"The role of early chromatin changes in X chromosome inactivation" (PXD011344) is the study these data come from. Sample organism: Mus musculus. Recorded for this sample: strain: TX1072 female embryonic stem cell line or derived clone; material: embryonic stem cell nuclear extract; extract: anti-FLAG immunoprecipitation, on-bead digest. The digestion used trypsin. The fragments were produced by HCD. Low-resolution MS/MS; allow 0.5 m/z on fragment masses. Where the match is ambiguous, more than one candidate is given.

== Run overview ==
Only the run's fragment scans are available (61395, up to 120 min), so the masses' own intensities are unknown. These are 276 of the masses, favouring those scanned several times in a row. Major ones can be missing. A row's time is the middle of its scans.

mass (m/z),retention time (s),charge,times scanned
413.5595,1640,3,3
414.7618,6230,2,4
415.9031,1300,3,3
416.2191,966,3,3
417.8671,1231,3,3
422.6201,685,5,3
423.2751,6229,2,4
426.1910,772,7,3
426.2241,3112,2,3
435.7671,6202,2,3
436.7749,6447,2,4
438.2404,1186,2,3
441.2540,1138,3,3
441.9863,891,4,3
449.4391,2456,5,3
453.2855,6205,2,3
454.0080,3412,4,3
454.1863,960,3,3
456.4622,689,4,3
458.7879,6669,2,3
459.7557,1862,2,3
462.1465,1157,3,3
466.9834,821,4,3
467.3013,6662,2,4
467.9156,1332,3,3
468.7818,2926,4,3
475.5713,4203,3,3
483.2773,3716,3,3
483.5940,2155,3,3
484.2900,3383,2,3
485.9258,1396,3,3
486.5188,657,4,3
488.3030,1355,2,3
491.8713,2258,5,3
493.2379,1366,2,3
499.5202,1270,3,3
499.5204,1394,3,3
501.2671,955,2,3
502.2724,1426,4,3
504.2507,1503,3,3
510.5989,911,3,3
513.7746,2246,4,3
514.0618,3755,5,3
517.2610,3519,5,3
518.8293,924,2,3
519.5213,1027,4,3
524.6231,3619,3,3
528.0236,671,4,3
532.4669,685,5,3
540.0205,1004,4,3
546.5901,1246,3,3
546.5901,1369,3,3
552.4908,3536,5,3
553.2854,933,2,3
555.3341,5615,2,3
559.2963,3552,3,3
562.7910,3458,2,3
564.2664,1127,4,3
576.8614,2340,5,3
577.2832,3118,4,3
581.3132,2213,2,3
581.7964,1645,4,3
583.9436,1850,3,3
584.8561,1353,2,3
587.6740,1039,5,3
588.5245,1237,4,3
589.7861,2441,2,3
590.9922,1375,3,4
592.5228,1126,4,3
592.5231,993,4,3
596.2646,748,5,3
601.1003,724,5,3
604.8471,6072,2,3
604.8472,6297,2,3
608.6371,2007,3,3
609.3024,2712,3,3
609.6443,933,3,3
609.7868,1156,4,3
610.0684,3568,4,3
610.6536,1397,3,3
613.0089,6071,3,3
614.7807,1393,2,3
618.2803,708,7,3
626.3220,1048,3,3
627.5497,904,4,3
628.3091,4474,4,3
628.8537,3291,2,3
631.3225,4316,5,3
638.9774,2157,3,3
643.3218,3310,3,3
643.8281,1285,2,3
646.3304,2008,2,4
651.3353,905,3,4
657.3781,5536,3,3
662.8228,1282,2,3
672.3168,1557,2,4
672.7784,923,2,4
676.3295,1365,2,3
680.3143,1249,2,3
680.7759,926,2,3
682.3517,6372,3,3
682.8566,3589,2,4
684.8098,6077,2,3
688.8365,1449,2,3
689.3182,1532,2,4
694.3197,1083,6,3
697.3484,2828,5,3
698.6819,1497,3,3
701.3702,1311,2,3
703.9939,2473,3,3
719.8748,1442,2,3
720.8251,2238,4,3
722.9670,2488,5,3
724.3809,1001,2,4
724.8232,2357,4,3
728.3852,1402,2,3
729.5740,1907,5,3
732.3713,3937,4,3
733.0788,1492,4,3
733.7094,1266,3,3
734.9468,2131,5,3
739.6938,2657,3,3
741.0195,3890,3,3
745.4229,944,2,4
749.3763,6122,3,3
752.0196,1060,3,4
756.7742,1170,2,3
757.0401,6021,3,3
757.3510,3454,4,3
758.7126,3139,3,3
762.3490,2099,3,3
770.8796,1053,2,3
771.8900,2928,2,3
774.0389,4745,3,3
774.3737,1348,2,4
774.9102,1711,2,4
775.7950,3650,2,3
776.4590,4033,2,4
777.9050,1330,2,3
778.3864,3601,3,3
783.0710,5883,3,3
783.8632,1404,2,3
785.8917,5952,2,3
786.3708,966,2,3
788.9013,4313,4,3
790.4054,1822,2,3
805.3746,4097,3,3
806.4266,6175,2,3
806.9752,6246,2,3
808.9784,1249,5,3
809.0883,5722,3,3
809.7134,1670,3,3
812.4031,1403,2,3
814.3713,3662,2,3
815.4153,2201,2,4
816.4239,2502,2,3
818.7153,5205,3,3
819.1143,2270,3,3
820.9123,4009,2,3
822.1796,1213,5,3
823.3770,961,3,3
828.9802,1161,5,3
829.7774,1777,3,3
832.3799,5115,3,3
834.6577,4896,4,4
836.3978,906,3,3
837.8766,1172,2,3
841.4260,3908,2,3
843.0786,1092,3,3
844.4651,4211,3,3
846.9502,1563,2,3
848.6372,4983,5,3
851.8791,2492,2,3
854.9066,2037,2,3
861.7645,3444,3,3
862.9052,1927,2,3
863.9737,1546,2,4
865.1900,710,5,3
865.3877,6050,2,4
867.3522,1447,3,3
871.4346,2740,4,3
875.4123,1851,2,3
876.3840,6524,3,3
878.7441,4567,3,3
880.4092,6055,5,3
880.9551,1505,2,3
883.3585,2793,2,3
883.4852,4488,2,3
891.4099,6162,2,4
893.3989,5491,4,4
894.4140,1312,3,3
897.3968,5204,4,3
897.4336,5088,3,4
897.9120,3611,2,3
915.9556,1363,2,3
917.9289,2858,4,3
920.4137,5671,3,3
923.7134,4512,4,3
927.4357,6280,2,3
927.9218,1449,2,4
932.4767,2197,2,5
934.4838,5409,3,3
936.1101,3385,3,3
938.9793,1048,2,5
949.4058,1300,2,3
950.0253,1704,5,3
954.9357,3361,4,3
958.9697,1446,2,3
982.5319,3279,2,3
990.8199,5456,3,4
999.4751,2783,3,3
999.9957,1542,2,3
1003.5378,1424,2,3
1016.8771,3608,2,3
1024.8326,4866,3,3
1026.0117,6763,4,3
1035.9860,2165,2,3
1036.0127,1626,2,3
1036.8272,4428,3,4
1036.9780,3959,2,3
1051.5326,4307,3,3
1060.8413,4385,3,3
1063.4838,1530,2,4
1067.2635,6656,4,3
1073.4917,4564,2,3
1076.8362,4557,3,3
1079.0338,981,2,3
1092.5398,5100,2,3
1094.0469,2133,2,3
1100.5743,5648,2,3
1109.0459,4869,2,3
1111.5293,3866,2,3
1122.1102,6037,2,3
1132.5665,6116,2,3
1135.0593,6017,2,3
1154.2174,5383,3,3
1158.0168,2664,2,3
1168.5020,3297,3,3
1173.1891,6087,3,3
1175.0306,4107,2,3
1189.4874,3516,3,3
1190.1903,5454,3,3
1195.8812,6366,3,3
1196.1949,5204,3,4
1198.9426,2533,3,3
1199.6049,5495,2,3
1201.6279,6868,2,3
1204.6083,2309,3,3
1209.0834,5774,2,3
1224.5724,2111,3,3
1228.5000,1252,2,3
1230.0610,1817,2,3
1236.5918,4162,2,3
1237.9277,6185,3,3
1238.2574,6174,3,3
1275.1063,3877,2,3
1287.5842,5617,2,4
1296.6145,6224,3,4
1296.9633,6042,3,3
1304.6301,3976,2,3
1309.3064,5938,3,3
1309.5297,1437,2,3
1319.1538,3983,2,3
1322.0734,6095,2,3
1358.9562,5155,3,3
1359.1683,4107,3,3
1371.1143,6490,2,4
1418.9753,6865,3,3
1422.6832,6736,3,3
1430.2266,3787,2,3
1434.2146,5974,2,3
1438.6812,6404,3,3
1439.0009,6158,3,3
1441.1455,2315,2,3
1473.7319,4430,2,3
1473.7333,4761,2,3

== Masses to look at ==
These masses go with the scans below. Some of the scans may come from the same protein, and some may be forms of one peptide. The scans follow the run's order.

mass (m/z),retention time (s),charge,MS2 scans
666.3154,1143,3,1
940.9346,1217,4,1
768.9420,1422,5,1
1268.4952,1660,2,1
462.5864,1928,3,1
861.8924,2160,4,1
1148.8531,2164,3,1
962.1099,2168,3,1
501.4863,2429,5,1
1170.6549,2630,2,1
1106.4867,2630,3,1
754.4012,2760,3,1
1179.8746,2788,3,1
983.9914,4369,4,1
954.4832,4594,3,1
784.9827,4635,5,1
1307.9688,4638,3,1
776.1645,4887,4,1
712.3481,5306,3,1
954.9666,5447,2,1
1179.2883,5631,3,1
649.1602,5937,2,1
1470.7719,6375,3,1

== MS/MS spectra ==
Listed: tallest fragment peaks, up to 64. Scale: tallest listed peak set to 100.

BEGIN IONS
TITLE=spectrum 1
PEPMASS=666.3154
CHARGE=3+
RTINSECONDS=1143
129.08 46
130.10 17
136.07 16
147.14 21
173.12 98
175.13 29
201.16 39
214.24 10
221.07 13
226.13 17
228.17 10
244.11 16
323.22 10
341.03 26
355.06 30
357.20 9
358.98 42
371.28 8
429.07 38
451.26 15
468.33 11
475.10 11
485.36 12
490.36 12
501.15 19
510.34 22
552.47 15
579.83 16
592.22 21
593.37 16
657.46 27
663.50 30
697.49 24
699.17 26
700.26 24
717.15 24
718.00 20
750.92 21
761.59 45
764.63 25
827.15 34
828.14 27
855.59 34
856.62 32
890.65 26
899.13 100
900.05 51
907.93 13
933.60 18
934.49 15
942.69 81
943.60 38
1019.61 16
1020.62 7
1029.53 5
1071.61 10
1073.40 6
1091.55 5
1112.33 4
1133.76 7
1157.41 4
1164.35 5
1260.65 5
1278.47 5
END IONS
Best candidate: LSSGMSRPPANAETFSCNK (99%)
Fragment annotation: 129.08: y1-H2O+ | 147.14: y1+ | 173.12: a2+ or b4++ | 201.16: b2+ | 226.13: y4++ | 451.26: y4+ | 699.17: y6+ | 761.59: y14++ | 827.15: y15++ | 855.59: y16++ | 899.13: y8+ or y17++ | 942.69: y18++ | 1164.35: y11-NH3+ | 1278.47: y12+

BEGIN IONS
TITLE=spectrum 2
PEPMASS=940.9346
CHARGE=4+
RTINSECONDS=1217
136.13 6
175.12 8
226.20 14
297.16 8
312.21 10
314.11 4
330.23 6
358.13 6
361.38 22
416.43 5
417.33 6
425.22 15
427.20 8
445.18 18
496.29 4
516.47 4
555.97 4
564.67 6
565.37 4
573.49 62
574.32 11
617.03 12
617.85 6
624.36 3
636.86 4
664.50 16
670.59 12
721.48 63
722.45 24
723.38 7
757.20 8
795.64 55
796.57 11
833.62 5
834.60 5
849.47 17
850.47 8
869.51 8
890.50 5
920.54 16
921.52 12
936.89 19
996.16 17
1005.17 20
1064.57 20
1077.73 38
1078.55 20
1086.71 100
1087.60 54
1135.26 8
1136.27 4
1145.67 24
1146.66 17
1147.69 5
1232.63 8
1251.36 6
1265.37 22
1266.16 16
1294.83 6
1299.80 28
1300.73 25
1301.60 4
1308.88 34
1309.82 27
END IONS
Best candidate: SSEPVREDSSGMHHENQTYPPYSPQAQPQAIHR (99%)
Fragment annotation: 136.13: immonium Y | 312.21: y2+ | 361.38: y6++ | 425.22: y3+ | 496.29: y4+ | 573.49: y10++ | 617.03: y11++ | 624.36: y5+ | 670.59: b18+++ | 721.48: y6+ | 722.45: y6+ isotope | 795.64: y14++ | 833.62: b15++ | 849.47: y7+ | 850.47: y7+ isotope | 890.50: b16++ | 920.54: y8+ | 921.52: y8+ isotope | 996.16: b18-H2O++ | 1005.17: b18++ | 1077.73: b19-H2O++ | 1086.71: b19++ | 1135.26: b20++ | 1145.67: y10+ | 1146.66: y10+ isotope | 1232.63: y11+ | 1265.37: b22++ | 1299.80: b23-H2O++ | 1308.88: b23++

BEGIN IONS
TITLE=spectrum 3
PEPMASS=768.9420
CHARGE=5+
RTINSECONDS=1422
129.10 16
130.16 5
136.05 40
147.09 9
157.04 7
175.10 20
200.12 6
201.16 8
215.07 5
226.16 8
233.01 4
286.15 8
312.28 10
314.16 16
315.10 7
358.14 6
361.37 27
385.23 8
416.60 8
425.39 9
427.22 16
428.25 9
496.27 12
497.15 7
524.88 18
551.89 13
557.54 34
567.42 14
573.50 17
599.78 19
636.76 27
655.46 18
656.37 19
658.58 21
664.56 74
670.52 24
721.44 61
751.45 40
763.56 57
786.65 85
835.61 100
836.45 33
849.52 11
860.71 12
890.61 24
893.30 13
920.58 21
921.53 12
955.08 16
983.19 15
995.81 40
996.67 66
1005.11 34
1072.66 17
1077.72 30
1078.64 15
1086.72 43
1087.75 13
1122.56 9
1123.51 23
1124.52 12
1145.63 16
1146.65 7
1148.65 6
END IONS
Against scan 2, the neutral mass is about 79.96 Da heavier. Recurring here: scan 2's y2+, y4+, y6+, y6++, y7+, y8+, y10+ and y10++. Shifted by that mass, divided by the ion's charge: scan 2's y14++ to 835.61.
Best candidate: SSEPVREDSSGMHHENQTYPPYS[+79.9663]PQAQPQAIHR (60%); SSEPVREDSSGMHHENQTYPPY[+79.9663]SPQAQPQAIHR (40%)
Fragment annotation (top candidate): 136.05: immonium Y | 147.09: a2+ | 175.10: y1+ or b2+ | 201.16: b4++ | 286.15: b3-H2O+ | 312.28: y2+ | 361.37: y6++ | 425.39: y3+ or y7++ | 496.27: y4+ | 524.88: y9++ | 573.50: y10++ | 636.76: b17+++ | 656.37: b6+ | 670.52: b18+++ | 721.44: y6+ | 786.65: y14-H3PO4++ or y13++ | 835.61: y14++ | 849.52: y7+ | 860.71: y21+++ | 890.61: b16++ | 920.58: y8+ | 921.53: y8+ isotope | 1005.11: b18++ | 1077.72: b19-H2O++ | 1086.72: b19++ | 1145.63: y10+ | 1146.65: y10+ isotope

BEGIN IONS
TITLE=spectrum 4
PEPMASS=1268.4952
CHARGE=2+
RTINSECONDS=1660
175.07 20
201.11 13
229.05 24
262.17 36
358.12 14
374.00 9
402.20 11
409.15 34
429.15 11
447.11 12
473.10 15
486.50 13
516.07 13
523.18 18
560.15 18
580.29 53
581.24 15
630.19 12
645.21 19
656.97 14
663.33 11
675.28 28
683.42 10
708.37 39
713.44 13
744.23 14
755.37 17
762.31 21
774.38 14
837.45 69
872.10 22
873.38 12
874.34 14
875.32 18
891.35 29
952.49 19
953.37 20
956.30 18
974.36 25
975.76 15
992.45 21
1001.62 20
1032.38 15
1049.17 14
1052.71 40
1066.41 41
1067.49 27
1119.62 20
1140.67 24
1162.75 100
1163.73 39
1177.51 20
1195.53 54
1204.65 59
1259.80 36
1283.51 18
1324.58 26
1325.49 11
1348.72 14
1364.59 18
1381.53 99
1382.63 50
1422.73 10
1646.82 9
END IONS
Best candidate: VEEDSDSETYGEENDEQGNFSR (99%)
Fragment annotation: 175.07: y1+ | 201.11: a2+ | 229.05: b2+ | 262.17: y2+ | 358.12: b3+ | 409.15: y3+ | 473.10: b4+ | 523.18: y4+ | 560.15: b5+ | 580.29: y5+ | 581.24: y5+ isotope | 675.28: b6+ | 708.37: y6+ | 744.23: b7-H2O+ | 762.31: b7+ | 837.45: y7+ | 873.38: b8-H2O+ | 874.34: b8-NH3+ | 891.35: b8+ | 952.49: y8+ | 974.36: b9-H2O+ | 992.45: b9+ | 1032.38: y18++ | 1066.41: y9+ | 1067.49: y9+ isotope | 1177.51: y10-H2O+ | 1195.53: y10+ | 1259.80: parent-H2O++ | 1324.58: y11+ | 1325.49: y11+ isotope | 1364.59: y12-NH3+ | 1381.53: y12+ | 1382.63: y12+ isotope

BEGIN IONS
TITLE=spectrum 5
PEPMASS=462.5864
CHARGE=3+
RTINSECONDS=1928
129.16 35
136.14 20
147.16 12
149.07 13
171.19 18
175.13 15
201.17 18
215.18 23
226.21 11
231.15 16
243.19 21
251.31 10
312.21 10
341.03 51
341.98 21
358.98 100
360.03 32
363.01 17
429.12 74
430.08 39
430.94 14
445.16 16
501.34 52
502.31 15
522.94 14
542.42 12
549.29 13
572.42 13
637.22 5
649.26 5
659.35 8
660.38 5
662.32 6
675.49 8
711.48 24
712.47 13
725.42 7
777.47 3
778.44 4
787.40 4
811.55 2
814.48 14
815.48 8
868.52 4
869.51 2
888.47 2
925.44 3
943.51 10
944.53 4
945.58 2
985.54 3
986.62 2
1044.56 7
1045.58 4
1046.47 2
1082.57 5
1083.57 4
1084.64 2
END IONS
Best candidate: IEVTECPIPTKR (99%)
Fragment annotation: 175.13: y1+ | 215.18: a2+ | 243.19: b2+ | 251.31: y4++ | 501.34: y4+ | 502.31: y4+ isotope | 522.94: y9++ | 542.42: b10++ | 572.42: y10++ or b5+ | 711.48: y6+ | 712.47: y6+ isotope | 814.48: y7+ | 815.48: y7+ isotope | 943.51: y8+ | 944.53: y8+ isotope | 1044.56: y9+ | 1045.58: y9+ isotope | 1083.57: b10+ | 1084.64: b10+ isotope

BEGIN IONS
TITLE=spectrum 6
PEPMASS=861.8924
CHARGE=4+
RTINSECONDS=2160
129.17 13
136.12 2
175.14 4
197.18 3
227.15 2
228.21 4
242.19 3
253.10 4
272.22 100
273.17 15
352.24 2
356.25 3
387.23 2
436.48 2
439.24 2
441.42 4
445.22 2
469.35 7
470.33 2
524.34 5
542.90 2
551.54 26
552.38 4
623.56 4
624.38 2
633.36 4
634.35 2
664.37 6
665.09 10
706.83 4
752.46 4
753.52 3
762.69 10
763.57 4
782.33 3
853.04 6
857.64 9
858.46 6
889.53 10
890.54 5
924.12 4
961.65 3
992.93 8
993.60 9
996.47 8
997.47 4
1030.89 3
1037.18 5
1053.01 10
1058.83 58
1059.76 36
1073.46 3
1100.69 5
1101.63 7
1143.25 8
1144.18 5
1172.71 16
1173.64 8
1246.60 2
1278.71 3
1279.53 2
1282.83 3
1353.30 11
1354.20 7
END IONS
Best candidate: KVQIPVSHPDPEPVSDNEDDSYDEEVHDPR (99%)
Fragment annotation: 136.12: immonium Y | 175.14: y1+ | 228.21: b2+ | 272.22: y2+ | 356.25: b3+ | 387.23: y3+ | 469.35: b4+ | 470.33: b4+ isotope | 524.34: y4+ | 551.54: b10++ | 664.37: b12++ | 762.69: b14++ or b21+++ | 857.64: parent-H2O++++ | 889.53: b8+ | 890.54: b8+ isotope | 996.47: y8+ | 997.47: y8+ isotope | 1058.83: b28+++ | 1101.63: b10+ | 1172.71: y20++ | 1246.60: y10+ | 1278.71: y22++ | 1282.83: b23++

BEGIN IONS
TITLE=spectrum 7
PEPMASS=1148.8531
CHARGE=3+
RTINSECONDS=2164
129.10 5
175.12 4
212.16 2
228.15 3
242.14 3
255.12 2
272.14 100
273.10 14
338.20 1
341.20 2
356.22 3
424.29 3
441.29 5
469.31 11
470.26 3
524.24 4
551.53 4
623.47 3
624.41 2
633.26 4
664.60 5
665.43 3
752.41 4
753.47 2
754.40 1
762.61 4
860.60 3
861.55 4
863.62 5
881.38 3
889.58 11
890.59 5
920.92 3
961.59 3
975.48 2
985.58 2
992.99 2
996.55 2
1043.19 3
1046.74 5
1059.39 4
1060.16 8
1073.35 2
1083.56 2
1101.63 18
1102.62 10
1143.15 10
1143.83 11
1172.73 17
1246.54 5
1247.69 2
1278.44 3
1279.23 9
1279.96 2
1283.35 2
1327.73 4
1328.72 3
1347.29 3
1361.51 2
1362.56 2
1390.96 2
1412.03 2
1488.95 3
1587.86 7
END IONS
Same neutral mass as scan 6, in a different charge state and at about the same time. Shared peaks include that scan's b12++, y1+, y2+, y4+, y8+, y10+, y20++ and y22++.
Best candidate: KVQIPVSHPDPEPVSDNEDDSYDEEVHDPR (99%)
Fragment annotation: 175.12: y1+ | 228.15: b2+ | 272.14: y2+ | 356.22: b3+ | 469.31: b4+ | 470.26: b4+ isotope | 524.24: y4+ | 551.53: b10++ | 623.47: y5+ | 664.60: b12++ | 860.60: y14++ | 861.55: a8+ | 863.62: b16++ | 881.38: y7+ | 889.58: b8+ | 890.59: b8+ isotope | 961.59: y16++ | 996.55: y8+ | 1059.39: y18++ | 1083.56: b10-H2O+ | 1101.63: b10+ | 1102.62: b10+ isotope | 1143.15: parent-H2O+++ | 1143.83: b21++ | 1172.73: y20++ | 1246.54: y10+ | 1247.69: y10+ isotope | 1278.44: y22++ | 1327.73: b12+ | 1328.72: b12+ isotope | 1361.51: y11+ | 1362.56: y11+ isotope

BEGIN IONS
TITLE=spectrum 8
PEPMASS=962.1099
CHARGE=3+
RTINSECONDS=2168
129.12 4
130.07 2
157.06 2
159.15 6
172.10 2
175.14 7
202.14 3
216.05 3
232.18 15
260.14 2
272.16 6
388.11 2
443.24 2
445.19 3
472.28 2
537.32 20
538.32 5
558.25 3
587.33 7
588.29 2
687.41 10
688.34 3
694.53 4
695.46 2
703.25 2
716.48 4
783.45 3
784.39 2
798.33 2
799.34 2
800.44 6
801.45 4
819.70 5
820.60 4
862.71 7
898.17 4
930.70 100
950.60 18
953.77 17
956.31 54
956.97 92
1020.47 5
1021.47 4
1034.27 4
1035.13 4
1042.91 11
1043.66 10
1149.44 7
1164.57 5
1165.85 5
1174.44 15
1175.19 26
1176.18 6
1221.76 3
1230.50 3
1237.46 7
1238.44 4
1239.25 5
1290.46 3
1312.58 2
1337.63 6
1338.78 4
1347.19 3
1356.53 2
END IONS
Best candidate: QASRDLEQPSYRYEASSYTDQFSR (99%)
Fragment annotation: 172.10: a2+ | 175.14: y1+ | 443.24: b4+ | 537.32: y4+ | 538.32: y4+ isotope | 558.25: b5+ | 716.48: b12++ | 800.44: b7+ | 862.71: b14++ | 930.70: y15++ | 956.31: parent-H2O+++ | 1042.91: y17++ | 1174.44: b20++ | 1221.76: y20++

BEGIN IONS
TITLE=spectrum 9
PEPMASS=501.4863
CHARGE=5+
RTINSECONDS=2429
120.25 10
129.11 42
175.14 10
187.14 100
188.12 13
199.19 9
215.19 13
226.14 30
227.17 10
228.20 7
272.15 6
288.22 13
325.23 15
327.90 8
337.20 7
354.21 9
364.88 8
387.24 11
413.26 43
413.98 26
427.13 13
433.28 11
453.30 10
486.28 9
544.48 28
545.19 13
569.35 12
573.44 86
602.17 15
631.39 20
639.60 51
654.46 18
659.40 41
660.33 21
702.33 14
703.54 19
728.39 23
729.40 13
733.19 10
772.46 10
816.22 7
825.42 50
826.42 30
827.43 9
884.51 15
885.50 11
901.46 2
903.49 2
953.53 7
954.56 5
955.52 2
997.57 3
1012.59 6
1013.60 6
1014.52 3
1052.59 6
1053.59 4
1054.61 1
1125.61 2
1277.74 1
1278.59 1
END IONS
Best candidate: TLYRLPEPQKPQVKPPEDIVR (99%)
Fragment annotation: 175.14: y1+ | 187.14: a2+ | 215.19: b2+ | 364.88: y6++ | 387.24: y3+ | 413.26: y7++ | 544.48: y14+++ | 631.39: y5+ | 639.60: y11++ | 703.54: y12++ | 728.39: y6+ | 729.40: y6+ isotope | 816.22: y14++ | 825.42: y7+ | 826.42: y7+ isotope | 1052.59: y9+ | 1053.59: y9+ isotope | 1277.74: y11+

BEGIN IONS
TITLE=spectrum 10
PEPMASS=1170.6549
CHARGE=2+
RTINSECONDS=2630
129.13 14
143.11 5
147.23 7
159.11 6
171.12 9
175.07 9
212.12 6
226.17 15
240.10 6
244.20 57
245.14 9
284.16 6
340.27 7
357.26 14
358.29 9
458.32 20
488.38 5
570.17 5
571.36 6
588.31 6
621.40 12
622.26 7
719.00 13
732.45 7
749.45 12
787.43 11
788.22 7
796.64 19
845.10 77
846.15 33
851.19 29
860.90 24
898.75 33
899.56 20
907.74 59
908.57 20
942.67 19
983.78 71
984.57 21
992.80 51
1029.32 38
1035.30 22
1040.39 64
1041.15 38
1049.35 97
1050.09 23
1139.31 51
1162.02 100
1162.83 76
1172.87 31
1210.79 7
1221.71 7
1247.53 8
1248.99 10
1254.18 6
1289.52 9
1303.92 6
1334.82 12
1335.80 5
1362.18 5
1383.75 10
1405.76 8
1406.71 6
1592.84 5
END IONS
Best candidate: GIIPNKNRAEQLASVQYTLPK (99%)
Fragment annotation: 129.13: y1-H2O+ | 143.11: a2+ | 147.23: y1+ | 171.12: b2+ | 226.17: y2-H2O+ | 244.20: y2+ | 284.16: b3+ | 340.27: y3-NH3+ | 357.26: y3+ | 458.32: y4+ | 621.40: y5+ | 732.45: y6-NH3+ | 749.45: y6+ | 796.64: b15++ | 992.80: b18++ | 1029.32: y18++ | 1049.35: b19++ | 1162.02: parent-H2O++ | 1221.71: b11+ | 1247.53: y11+ | 1334.82: b12+ | 1335.80: b12+ isotope | 1405.76: b13+ | 1406.71: b13+ isotope

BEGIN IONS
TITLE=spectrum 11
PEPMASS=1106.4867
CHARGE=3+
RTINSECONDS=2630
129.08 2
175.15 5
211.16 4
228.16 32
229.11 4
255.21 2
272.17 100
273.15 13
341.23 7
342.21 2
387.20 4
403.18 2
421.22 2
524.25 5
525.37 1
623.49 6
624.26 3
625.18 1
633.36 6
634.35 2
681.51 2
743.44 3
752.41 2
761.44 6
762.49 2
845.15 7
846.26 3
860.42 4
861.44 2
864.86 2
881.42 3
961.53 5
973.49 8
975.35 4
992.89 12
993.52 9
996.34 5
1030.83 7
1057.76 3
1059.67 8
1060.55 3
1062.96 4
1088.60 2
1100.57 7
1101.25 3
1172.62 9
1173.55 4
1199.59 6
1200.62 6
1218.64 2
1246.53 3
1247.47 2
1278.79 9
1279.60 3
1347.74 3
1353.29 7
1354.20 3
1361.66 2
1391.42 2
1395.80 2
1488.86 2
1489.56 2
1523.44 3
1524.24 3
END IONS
Best candidate: VQIPVSHPDPEPVSDNEDDSYDEEVHDPR as its M+1 isotope (70%); VQIPVSHPDPEPVSDN[+0.9840]EDDSYDEEVHDPR (15%)
Fragment annotation (top candidate): 175.15: y1+ | 211.16: b2-NH3+ | 228.16: b2+ | 272.17: y2+ | 341.23: b3+ | 387.20: y3+ | 421.22: b4-NH3+ | 524.25: y4+ | 525.37: y4+ isotope | 681.51: y11++ | 743.44: b7-H2O+ | 752.41: y6+ | 761.44: b7+ | 762.49: b7+ isotope | 860.42: y14++ | 881.42: y7+ | 961.53: y16++ | 973.49: b9+ | 992.89: y26+++ | 996.34: y8+ | 1059.67: y18++ | 1172.62: y20++ | 1199.59: b11+ | 1200.62: b11+ isotope | 1246.53: y10+ | 1247.47: y10+ isotope | 1278.79: y22++ | 1361.66: y11+ | 1395.80: b13+ | 1523.44: b27++

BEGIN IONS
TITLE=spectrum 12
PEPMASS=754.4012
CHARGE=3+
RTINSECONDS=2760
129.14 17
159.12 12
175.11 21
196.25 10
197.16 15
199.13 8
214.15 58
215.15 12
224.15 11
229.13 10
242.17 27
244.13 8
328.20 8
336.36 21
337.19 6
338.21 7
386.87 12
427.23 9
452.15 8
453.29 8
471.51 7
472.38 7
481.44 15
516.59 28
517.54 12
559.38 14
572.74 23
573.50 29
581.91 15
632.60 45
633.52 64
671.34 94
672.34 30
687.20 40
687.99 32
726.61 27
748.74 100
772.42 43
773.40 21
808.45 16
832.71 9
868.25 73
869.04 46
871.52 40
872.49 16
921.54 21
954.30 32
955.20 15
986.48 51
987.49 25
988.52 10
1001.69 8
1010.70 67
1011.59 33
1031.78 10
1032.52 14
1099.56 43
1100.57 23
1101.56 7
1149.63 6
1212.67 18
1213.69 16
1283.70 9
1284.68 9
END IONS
Best candidate: QIIDQDKHALLDVTPNAVDR (99%)
Fragment annotation: 175.11: y1+ | 214.15: a2+ | 224.15: b2-H2O+ | 242.17: b2+ | 336.36: y6++ | 338.21: b3-NH3+ | 386.87: y7++ | 452.15: b4-H2O+ | 453.29: b4-NH3+ | 581.91: b10++ | 633.52: y12-H2O++ | 671.34: y6+ | 672.34: y6+ isotope | 748.74: parent-H2O+++ | 772.42: y7+ | 773.40: y7+ isotope | 832.71: y15++ | 871.52: y8+ | 872.49: y8+ isotope | 954.30: y17++ | 986.48: y9+ | 987.49: y9+ isotope | 1001.69: y18-H2O++ | 1010.70: y18++ | 1032.52: b9-NH3+ | 1099.56: y10+ | 1100.57: y10+ isotope | 1212.67: y11+ | 1213.69: y11+ isotope | 1283.70: y12+

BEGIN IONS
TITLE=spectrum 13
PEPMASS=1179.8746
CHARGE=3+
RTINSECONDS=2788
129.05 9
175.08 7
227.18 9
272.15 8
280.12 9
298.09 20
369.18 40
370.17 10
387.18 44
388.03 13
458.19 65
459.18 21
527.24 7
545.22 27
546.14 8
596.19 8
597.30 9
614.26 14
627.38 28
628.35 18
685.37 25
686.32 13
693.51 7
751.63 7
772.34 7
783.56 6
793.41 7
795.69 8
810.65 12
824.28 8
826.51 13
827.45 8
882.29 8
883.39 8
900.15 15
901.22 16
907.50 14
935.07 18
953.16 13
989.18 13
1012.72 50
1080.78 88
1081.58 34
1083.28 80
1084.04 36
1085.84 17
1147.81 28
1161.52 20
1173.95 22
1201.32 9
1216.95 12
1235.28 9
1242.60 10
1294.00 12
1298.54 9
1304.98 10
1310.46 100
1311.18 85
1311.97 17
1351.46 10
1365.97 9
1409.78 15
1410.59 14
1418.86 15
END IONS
Best candidate: [+42.0106]-ATTAASSASEPEVEPQAGPEAEGEEDEAKPAGVQR (90%)
Fragment annotation: 175.08: y1+ | 298.09: b3-H2O+ | 369.18: b4-H2O+ | 370.17: b4-H2O+ isotope | 387.18: b4+ | 388.03: b4+ isotope | 458.19: b5+ | 527.24: b6-H2O+ | 545.22: b6+ | 546.14: b6+ isotope | 614.26: b7-H2O+ | 627.38: y6+ | 685.37: b8-H2O+ | 686.32: b8-H2O+ isotope | 693.51: y13++ | 772.34: b9-H2O+ | 793.41: y15++ | 826.51: y8+ | 827.45: y8+ isotope | 935.07: y18++ | 1012.72: b21++ | 1083.28: y21++ | 1147.81: y22++ | 1173.95: parent-H2O+++ | 1310.46: y25++

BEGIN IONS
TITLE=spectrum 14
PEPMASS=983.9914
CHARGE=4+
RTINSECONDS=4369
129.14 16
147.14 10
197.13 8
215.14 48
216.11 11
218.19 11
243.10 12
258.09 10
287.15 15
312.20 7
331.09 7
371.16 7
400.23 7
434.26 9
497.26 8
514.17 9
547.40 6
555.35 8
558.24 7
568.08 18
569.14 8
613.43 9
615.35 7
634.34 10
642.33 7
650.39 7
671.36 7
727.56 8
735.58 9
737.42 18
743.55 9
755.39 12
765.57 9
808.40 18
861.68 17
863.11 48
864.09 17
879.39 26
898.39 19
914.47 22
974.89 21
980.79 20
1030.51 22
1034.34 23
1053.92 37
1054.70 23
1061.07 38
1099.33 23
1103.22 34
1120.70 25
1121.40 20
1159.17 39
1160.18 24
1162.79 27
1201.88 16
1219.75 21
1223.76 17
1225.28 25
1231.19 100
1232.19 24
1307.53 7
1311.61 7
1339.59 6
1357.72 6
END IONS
Best candidate: EISQDSLAARDGNIQEGDVVLKIN[+0.9840]GTVTENMSLTDAK (70%); EISQDSLAARDGNIQ[+0.9840]EGDVVLKINGTVTENMSLTDAK (20%); EISQDSLAARDGNIQEGDVVLKINGTVTENMSLTDAK as its M+1 isotope (5%)
Fragment annotation (top candidate): 129.14: y1-H2O+ | 147.14: y1+ | 215.14: a2+ | 218.19: y2+ | 243.10: b2+ | 312.20: b3-H2O+ | 434.26: y4+ | 547.40: y5+ | 555.35: y10++ or b5-H2O+ | 634.34: y6+ | 642.33: b6-H2O+ | 755.39: b7-H2O+ | 765.57: y7+ | 879.39: y8+ | 898.39: b9-NH3+ | 1103.22: y21++ | 1159.17: y22-H2O++ or y33+++ | 1231.19: y35+++ | 1339.59: b13-H2O+ | 1357.72: b13+

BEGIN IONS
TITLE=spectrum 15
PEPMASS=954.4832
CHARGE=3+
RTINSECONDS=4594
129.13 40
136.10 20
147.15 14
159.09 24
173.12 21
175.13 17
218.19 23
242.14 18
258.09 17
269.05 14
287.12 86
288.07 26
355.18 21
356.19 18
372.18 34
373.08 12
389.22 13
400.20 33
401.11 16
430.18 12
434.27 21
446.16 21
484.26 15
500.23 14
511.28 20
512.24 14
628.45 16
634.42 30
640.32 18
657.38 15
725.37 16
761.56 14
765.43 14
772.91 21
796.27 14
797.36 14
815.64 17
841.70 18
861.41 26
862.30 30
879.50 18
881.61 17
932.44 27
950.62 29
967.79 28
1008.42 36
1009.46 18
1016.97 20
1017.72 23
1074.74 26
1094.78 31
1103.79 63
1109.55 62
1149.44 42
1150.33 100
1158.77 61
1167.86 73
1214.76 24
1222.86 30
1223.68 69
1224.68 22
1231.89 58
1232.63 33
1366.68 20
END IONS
Best candidate: DGNIQEGDVVLKINGTVTENMSLTDAK (99%)
Fragment annotation: 129.13: y1-H2O+ | 147.15: y1+ | 173.12: b2+ | 218.19: y2+ | 269.05: b3-H2O+ | 287.12: b3+ | 372.18: a4+ | 400.20: b4+ | 434.27: y4+ | 500.23: a5+ | 511.28: b5-NH3+ | 634.42: y6+ | 640.32: b6-NH3+ | 657.38: b6+ | 765.43: y7+ | 797.36: y15++ | 861.41: y8-H2O+ or y16++ | 879.50: y8+ | 967.79: y18++ | 1008.42: y9+ | 1016.97: y19++ | 1074.74: y20++ | 1109.55: y10+ | 1167.86: y22++ | 1214.76: b23++ | 1231.89: y23++ | 1366.68: y13+

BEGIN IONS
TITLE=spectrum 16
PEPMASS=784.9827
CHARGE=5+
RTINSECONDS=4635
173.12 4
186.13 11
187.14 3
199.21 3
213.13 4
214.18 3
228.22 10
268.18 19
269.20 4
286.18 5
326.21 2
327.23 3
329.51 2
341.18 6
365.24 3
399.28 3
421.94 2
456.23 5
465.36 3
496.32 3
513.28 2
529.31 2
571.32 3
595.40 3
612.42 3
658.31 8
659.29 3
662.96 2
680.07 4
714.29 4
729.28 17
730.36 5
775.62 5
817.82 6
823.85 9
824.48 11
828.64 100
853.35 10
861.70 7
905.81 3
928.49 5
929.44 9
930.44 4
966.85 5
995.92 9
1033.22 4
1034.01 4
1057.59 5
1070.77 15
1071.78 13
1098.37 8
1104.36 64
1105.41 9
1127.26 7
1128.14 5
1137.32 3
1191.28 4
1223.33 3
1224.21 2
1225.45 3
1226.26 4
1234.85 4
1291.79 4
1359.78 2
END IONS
Best candidate: ATLLNVPDLSDSIHSANASERDDISEIQSLASDHSGR (99%)
Fragment annotation: 173.12: b2+ | 268.18: b3-H2O+ | 286.18: b3+ | 365.24: y7++ | 399.28: b4+ | 456.23: y4+ | 465.36: y9++ | 496.32: b5-NH3+ | 513.28: b5+ | 571.32: y5+ | 595.40: b6-NH3+ | 612.42: b6+ | 658.31: y6+ | 659.29: y6+ isotope | 729.28: y7+ | 730.36: y7+ isotope | 824.48: b8+ | 929.44: y9+ | 930.44: y9+ isotope | 995.92: y28+++ | 1057.59: y10+ | 1291.79: y24++

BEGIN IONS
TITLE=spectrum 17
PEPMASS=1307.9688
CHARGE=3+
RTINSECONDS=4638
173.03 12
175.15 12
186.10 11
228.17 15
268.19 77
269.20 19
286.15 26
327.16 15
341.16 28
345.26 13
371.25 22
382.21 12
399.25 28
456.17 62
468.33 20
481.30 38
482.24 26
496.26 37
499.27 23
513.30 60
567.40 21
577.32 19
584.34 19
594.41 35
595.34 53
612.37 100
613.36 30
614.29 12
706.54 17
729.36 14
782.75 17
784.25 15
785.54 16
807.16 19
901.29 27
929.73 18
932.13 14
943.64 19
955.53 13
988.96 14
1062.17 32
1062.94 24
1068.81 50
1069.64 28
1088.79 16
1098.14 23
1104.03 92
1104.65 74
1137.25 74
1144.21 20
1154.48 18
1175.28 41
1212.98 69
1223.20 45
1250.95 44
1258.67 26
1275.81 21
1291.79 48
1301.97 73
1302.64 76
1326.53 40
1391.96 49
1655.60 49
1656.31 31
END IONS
Best candidate: ATLLNVPDLSDSIHSANASERDDISEIQSLASDHSGR as its M+1 isotope (90%)
Fragment annotation: 173.03: b2+ | 175.15: y1+ | 268.19: b3-H2O+ | 286.15: b3+ | 371.25: a4+ | 399.25: b4+ | 456.17: y4+ | 496.26: b5-NH3+ | 513.30: b5+ | 584.34: a6+ | 594.41: b6-H2O+ | 595.34: b6-NH3+ | 612.37: b6+ | 613.36: b6+ isotope | 729.36: y7+ | 782.75: b15++ | 943.64: y17++ | 955.53: b27+++ | 1088.79: b31+++ | 1104.03: y31+++ | 1137.25: y32+++ | 1144.21: y21++ | 1154.48: b22++ | 1175.28: y33+++ | 1212.98: y34+++ | 1223.20: y23++ | 1291.79: y24++ | 1301.97: parent-H2O+++ | 1391.96: y26++ | 1655.60: y31++

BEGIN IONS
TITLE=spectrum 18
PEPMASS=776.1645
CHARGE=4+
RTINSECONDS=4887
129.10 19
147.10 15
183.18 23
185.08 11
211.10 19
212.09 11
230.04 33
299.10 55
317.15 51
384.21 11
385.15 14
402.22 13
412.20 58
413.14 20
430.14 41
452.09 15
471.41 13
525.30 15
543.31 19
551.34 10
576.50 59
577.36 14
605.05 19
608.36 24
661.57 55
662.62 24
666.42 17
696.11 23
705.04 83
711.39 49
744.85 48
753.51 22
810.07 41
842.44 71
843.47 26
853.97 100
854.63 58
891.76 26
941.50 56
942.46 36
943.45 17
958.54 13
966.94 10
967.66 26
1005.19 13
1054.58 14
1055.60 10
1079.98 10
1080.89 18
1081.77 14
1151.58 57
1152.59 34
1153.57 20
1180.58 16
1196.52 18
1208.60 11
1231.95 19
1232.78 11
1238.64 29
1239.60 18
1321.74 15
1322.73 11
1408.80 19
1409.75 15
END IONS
Best candidate: DNSILPPLDKEKGETLLSPLVMCGPHGLK (95%)
Fragment annotation: 129.10: y1-H2O+ | 147.10: y1+ | 230.04: b2+ | 299.10: b3-H2O+ | 317.15: b3+ or y3+ | 402.22: a4+ | 412.20: b4-H2O+ | 430.14: b4+ | 471.41: y9++ | 525.30: b5-H2O+ | 543.31: b5+ | 551.34: y5+ | 576.50: y11++ | 608.36: y6+ | 711.39: y7+ | 842.44: y8+ | 843.47: y8+ isotope | 853.97: y24+++ | 891.76: y25+++ | 941.50: y9+ | 942.46: y9+ isotope | 958.54: y27+++ | 1005.19: y19++ | 1054.58: y10+ | 1055.60: y10+ isotope | 1151.58: y11+ | 1152.59: y11+ isotope | 1196.52: b22++ | 1231.95: y23++ | 1238.64: y12+ | 1239.60: y12+ isotope

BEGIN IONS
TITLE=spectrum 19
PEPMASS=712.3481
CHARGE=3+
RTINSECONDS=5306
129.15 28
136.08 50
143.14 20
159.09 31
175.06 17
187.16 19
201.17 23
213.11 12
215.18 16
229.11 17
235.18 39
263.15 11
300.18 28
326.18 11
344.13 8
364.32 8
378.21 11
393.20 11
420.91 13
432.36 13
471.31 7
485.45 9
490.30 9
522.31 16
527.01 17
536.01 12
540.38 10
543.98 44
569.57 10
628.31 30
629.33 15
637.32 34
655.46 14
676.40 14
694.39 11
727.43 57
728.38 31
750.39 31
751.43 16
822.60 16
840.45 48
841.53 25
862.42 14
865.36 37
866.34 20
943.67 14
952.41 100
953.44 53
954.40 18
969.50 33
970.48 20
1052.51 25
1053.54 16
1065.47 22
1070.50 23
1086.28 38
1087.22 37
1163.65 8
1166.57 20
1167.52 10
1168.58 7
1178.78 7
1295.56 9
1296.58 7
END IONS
Best candidate: GRAVEDVLETLSDIDEMSR (99%)
Fragment annotation: 143.14: b3++ | 175.06: y1+ | 364.32: b7++ | 393.20: y3+ | 420.91: b8++ | 485.45: b9++ | 522.31: y4+ | 527.01: b10-H2O++ | 536.01: b10++ | 628.31: b6+ | 629.33: b6+ isotope | 637.32: y5+ | 727.43: b7+ | 728.38: b7+ isotope | 750.39: y6+ | 751.43: y6+ isotope | 840.45: b8+ | 841.53: b8+ isotope | 865.36: y7+ | 866.34: y7+ isotope | 952.41: y8+ | 953.44: y8+ isotope | 969.50: b9+ | 970.48: b9+ isotope | 1052.51: b10-H2O+ | 1053.54: b10-H2O+ isotope | 1065.47: y9+ | 1070.50: b10+ | 1166.57: y10+ | 1167.52: y10+ isotope | 1295.56: y11+ | 1296.58: y11+ isotope

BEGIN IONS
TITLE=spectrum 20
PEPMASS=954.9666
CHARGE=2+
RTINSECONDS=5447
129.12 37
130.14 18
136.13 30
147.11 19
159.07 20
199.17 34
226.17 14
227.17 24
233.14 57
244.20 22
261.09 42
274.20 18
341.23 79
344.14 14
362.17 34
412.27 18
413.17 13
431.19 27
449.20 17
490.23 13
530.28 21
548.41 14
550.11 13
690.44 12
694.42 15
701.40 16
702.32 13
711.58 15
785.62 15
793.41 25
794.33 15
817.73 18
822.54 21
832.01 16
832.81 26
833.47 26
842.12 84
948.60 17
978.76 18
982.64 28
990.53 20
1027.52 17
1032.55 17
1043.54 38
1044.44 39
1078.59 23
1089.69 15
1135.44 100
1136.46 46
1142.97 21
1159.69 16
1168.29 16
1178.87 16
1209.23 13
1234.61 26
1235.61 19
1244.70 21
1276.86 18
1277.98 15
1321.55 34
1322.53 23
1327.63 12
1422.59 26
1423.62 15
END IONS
Best candidate: LIPYTSVGDFDWCAPPK (99%)
Fragment annotation: 129.12: y1-H2O+ | 136.13: immonium Y | 147.11: y1+ | 159.07: immonium W | 199.17: a2+ | 226.17: y2-H2O+ | 227.17: b2+ | 244.20: y2+ | 341.23: y3+ | 412.27: y4+ | 701.40: y6+ | 793.41: y14++ | 842.12: y15++ | 1078.59: y9+ | 1135.44: y10+ | 1136.46: y10+ isotope | 1234.61: y11+ | 1235.61: y11+ isotope | 1321.55: y12+ | 1322.53: y12+ isotope | 1422.59: y13+ | 1423.62: y13+ isotope

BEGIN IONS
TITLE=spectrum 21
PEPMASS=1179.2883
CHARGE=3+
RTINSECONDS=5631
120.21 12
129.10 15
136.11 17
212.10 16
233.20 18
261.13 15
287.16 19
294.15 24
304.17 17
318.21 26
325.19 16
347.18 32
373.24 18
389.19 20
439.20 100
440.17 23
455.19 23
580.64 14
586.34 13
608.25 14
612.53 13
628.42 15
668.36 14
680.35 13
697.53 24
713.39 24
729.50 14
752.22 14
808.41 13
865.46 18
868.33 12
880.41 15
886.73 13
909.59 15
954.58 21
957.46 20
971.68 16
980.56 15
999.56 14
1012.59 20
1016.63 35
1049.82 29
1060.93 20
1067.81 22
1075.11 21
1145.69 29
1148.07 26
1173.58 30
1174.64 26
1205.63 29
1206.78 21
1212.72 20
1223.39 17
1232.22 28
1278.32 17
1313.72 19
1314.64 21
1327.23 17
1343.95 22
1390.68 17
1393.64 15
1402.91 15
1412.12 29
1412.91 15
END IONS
Best candidate: FLGAPNLPVYTVDCSSSGTSILTGSPIQVQNIKK as its M+1 isotope (45%); FLGAPNLPVYTVDCSSSGTSILTGSPIQ[+0.9840]VQNIKK (30%)
Fragment annotation (top candidate): 129.10: y1-H2O+ | 136.11: immonium Y | 233.20: a2+ | 261.13: b2+ | 318.21: b3+ | 389.19: b4+ | 713.39: b7+ | 729.50: y6+ | 909.59: b9+ | 1049.82: y30+++ or y9-H2O+ | 1067.81: y9+ | 1145.69: a11+ | 1173.58: b11+ | 1174.64: b11+ isotope | 1232.22: y24++ | 1313.72: y25++ | 1412.12: y27++

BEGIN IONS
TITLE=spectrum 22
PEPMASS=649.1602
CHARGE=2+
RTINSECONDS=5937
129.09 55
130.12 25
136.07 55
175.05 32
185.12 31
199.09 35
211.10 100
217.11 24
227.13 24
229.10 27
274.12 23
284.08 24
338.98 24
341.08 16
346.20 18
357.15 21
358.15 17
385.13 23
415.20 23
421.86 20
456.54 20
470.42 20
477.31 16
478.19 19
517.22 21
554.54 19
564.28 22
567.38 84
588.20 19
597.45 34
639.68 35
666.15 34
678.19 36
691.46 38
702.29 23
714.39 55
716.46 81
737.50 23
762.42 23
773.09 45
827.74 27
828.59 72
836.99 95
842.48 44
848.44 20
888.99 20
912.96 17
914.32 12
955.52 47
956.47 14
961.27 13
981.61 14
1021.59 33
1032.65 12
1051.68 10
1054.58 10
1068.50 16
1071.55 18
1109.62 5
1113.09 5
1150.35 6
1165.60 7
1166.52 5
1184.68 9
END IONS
Best candidate: unassigned

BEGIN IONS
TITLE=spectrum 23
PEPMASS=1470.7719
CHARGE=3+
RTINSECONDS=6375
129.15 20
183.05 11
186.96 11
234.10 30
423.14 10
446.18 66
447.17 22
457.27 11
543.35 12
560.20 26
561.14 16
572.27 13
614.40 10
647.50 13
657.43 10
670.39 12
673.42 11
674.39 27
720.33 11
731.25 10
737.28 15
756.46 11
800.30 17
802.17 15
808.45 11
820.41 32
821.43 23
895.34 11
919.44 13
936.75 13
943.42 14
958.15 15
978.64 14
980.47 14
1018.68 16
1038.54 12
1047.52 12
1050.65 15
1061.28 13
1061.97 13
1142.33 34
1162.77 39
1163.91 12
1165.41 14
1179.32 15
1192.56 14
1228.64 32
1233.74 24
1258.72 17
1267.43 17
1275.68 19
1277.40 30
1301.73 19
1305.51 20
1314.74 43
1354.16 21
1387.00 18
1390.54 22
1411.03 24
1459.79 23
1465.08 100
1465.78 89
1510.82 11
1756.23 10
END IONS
Best candidate: QIIDQDKHALLDVTPNAVDRLNYAQWYPIVVFLNPDSK as its M+1 isotope (30%)
Fragment annotation: 129.15: y1-H2O+ | 234.10: y2+ | 446.18: y4+ | 447.17: y4+ isotope | 560.20: y5+ | 673.42: y6+ | 820.41: y7+ | 919.44: y8+ | 1061.28: b27+++ | 1228.64: y11+ | 1258.72: b11-NH3+ | 1275.68: b11+

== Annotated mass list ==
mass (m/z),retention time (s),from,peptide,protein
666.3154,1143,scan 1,LSSGMSRPPANAETFSCNK,Smchd1
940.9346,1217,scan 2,SSEPVREDSSGMHHENQTYPPYSPQAQPQAIHR,Tjp1
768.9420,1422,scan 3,SSEPVREDSSGMHHENQTYPPYS[+79.9663]PQAQPQAIHR (site uncertain),Tjp1
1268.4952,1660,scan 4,VEEDSDSETYGEENDEQGNFSR,Aven
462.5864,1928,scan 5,IEVTECPIPTKR,Smchd1
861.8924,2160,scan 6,KVQIPVSHPDPEPVSDNEDDSYDEEVHDPR,Tjp1
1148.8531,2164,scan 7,KVQIPVSHPDPEPVSDNEDDSYDEEVHDPR,Tjp1
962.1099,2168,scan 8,QASRDLEQPSYRYEASSYTDQFSR,a variant or close relative of Tjp1
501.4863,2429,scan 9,TLYRLPEPQKPQVKPPEDIVR,Tjp1
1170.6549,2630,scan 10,GIIPNKNRAEQLASVQYTLPK,Tjp1
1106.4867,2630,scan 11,VQIPVSHPDPEPVSDNEDDSYDEEVHDPR as its M+1 isotope (uncertain),Tjp1
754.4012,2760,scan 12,QIIDQDKHALLDVTPNAVDR,Tjp1
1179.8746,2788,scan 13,[+42.0106]-ATTAASSASEPEVEPQAGPEAEGEEDEAKPAGVQR,Sart3
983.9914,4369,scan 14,EISQDSLAARDGNIQEGDVVLKIN[+0.9840]GTVTENMSLTDAK (modification uncertain),Tjp1
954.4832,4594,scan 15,DGNIQEGDVVLKINGTVTENMSLTDAK,Tjp1
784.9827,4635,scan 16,ATLLNVPDLSDSIHSANASERDDISEIQSLASDHSGR,Tjp1
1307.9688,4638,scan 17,ATLLNVPDLSDSIHSANASERDDISEIQSLASDHSGR as its M+1 isotope,Tjp1
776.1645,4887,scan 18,DNSILPPLDKEKGETLLSPLVMCGPHGLK,Tjp1
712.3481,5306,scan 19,GRAVEDVLETLSDIDEMSR,Ints1
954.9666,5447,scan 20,LIPYTSVGDFDWCAPPK,Smchd1
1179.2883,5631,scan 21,FLGAPNLPVYTVDCSSSGTSILTGSPIQVQNIKK as its M+1 isotope (only a guess),"Smchd1, if the peptide is right"
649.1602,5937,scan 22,no label,-
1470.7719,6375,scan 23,QIIDQDKHALLDVTPNAVDRLNYAQWYPIVVFLNPDSK as its M+1 isotope (only a guess),"Tjp1, if the peptide is right"

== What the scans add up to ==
- Scans 1, 5 and 20: 3 peptides of Structural maintenance of chromosomes flexible hinge domain-containing protein 1 (Smchd1, Q6P5D8). These scans cover residues 480-496, 1418-1436 and 1978-1989 of its 2007 residues. Scan 21 may belong here too.
- Scans 2, 3, 6, 7, 8, 9, 10, 11, 12, 14, 15, 16, 17 and 18: 11 peptides of Tight junction protein 1 (Tjp1, P39447) or of its close relatives. Scan 23 may belong here too.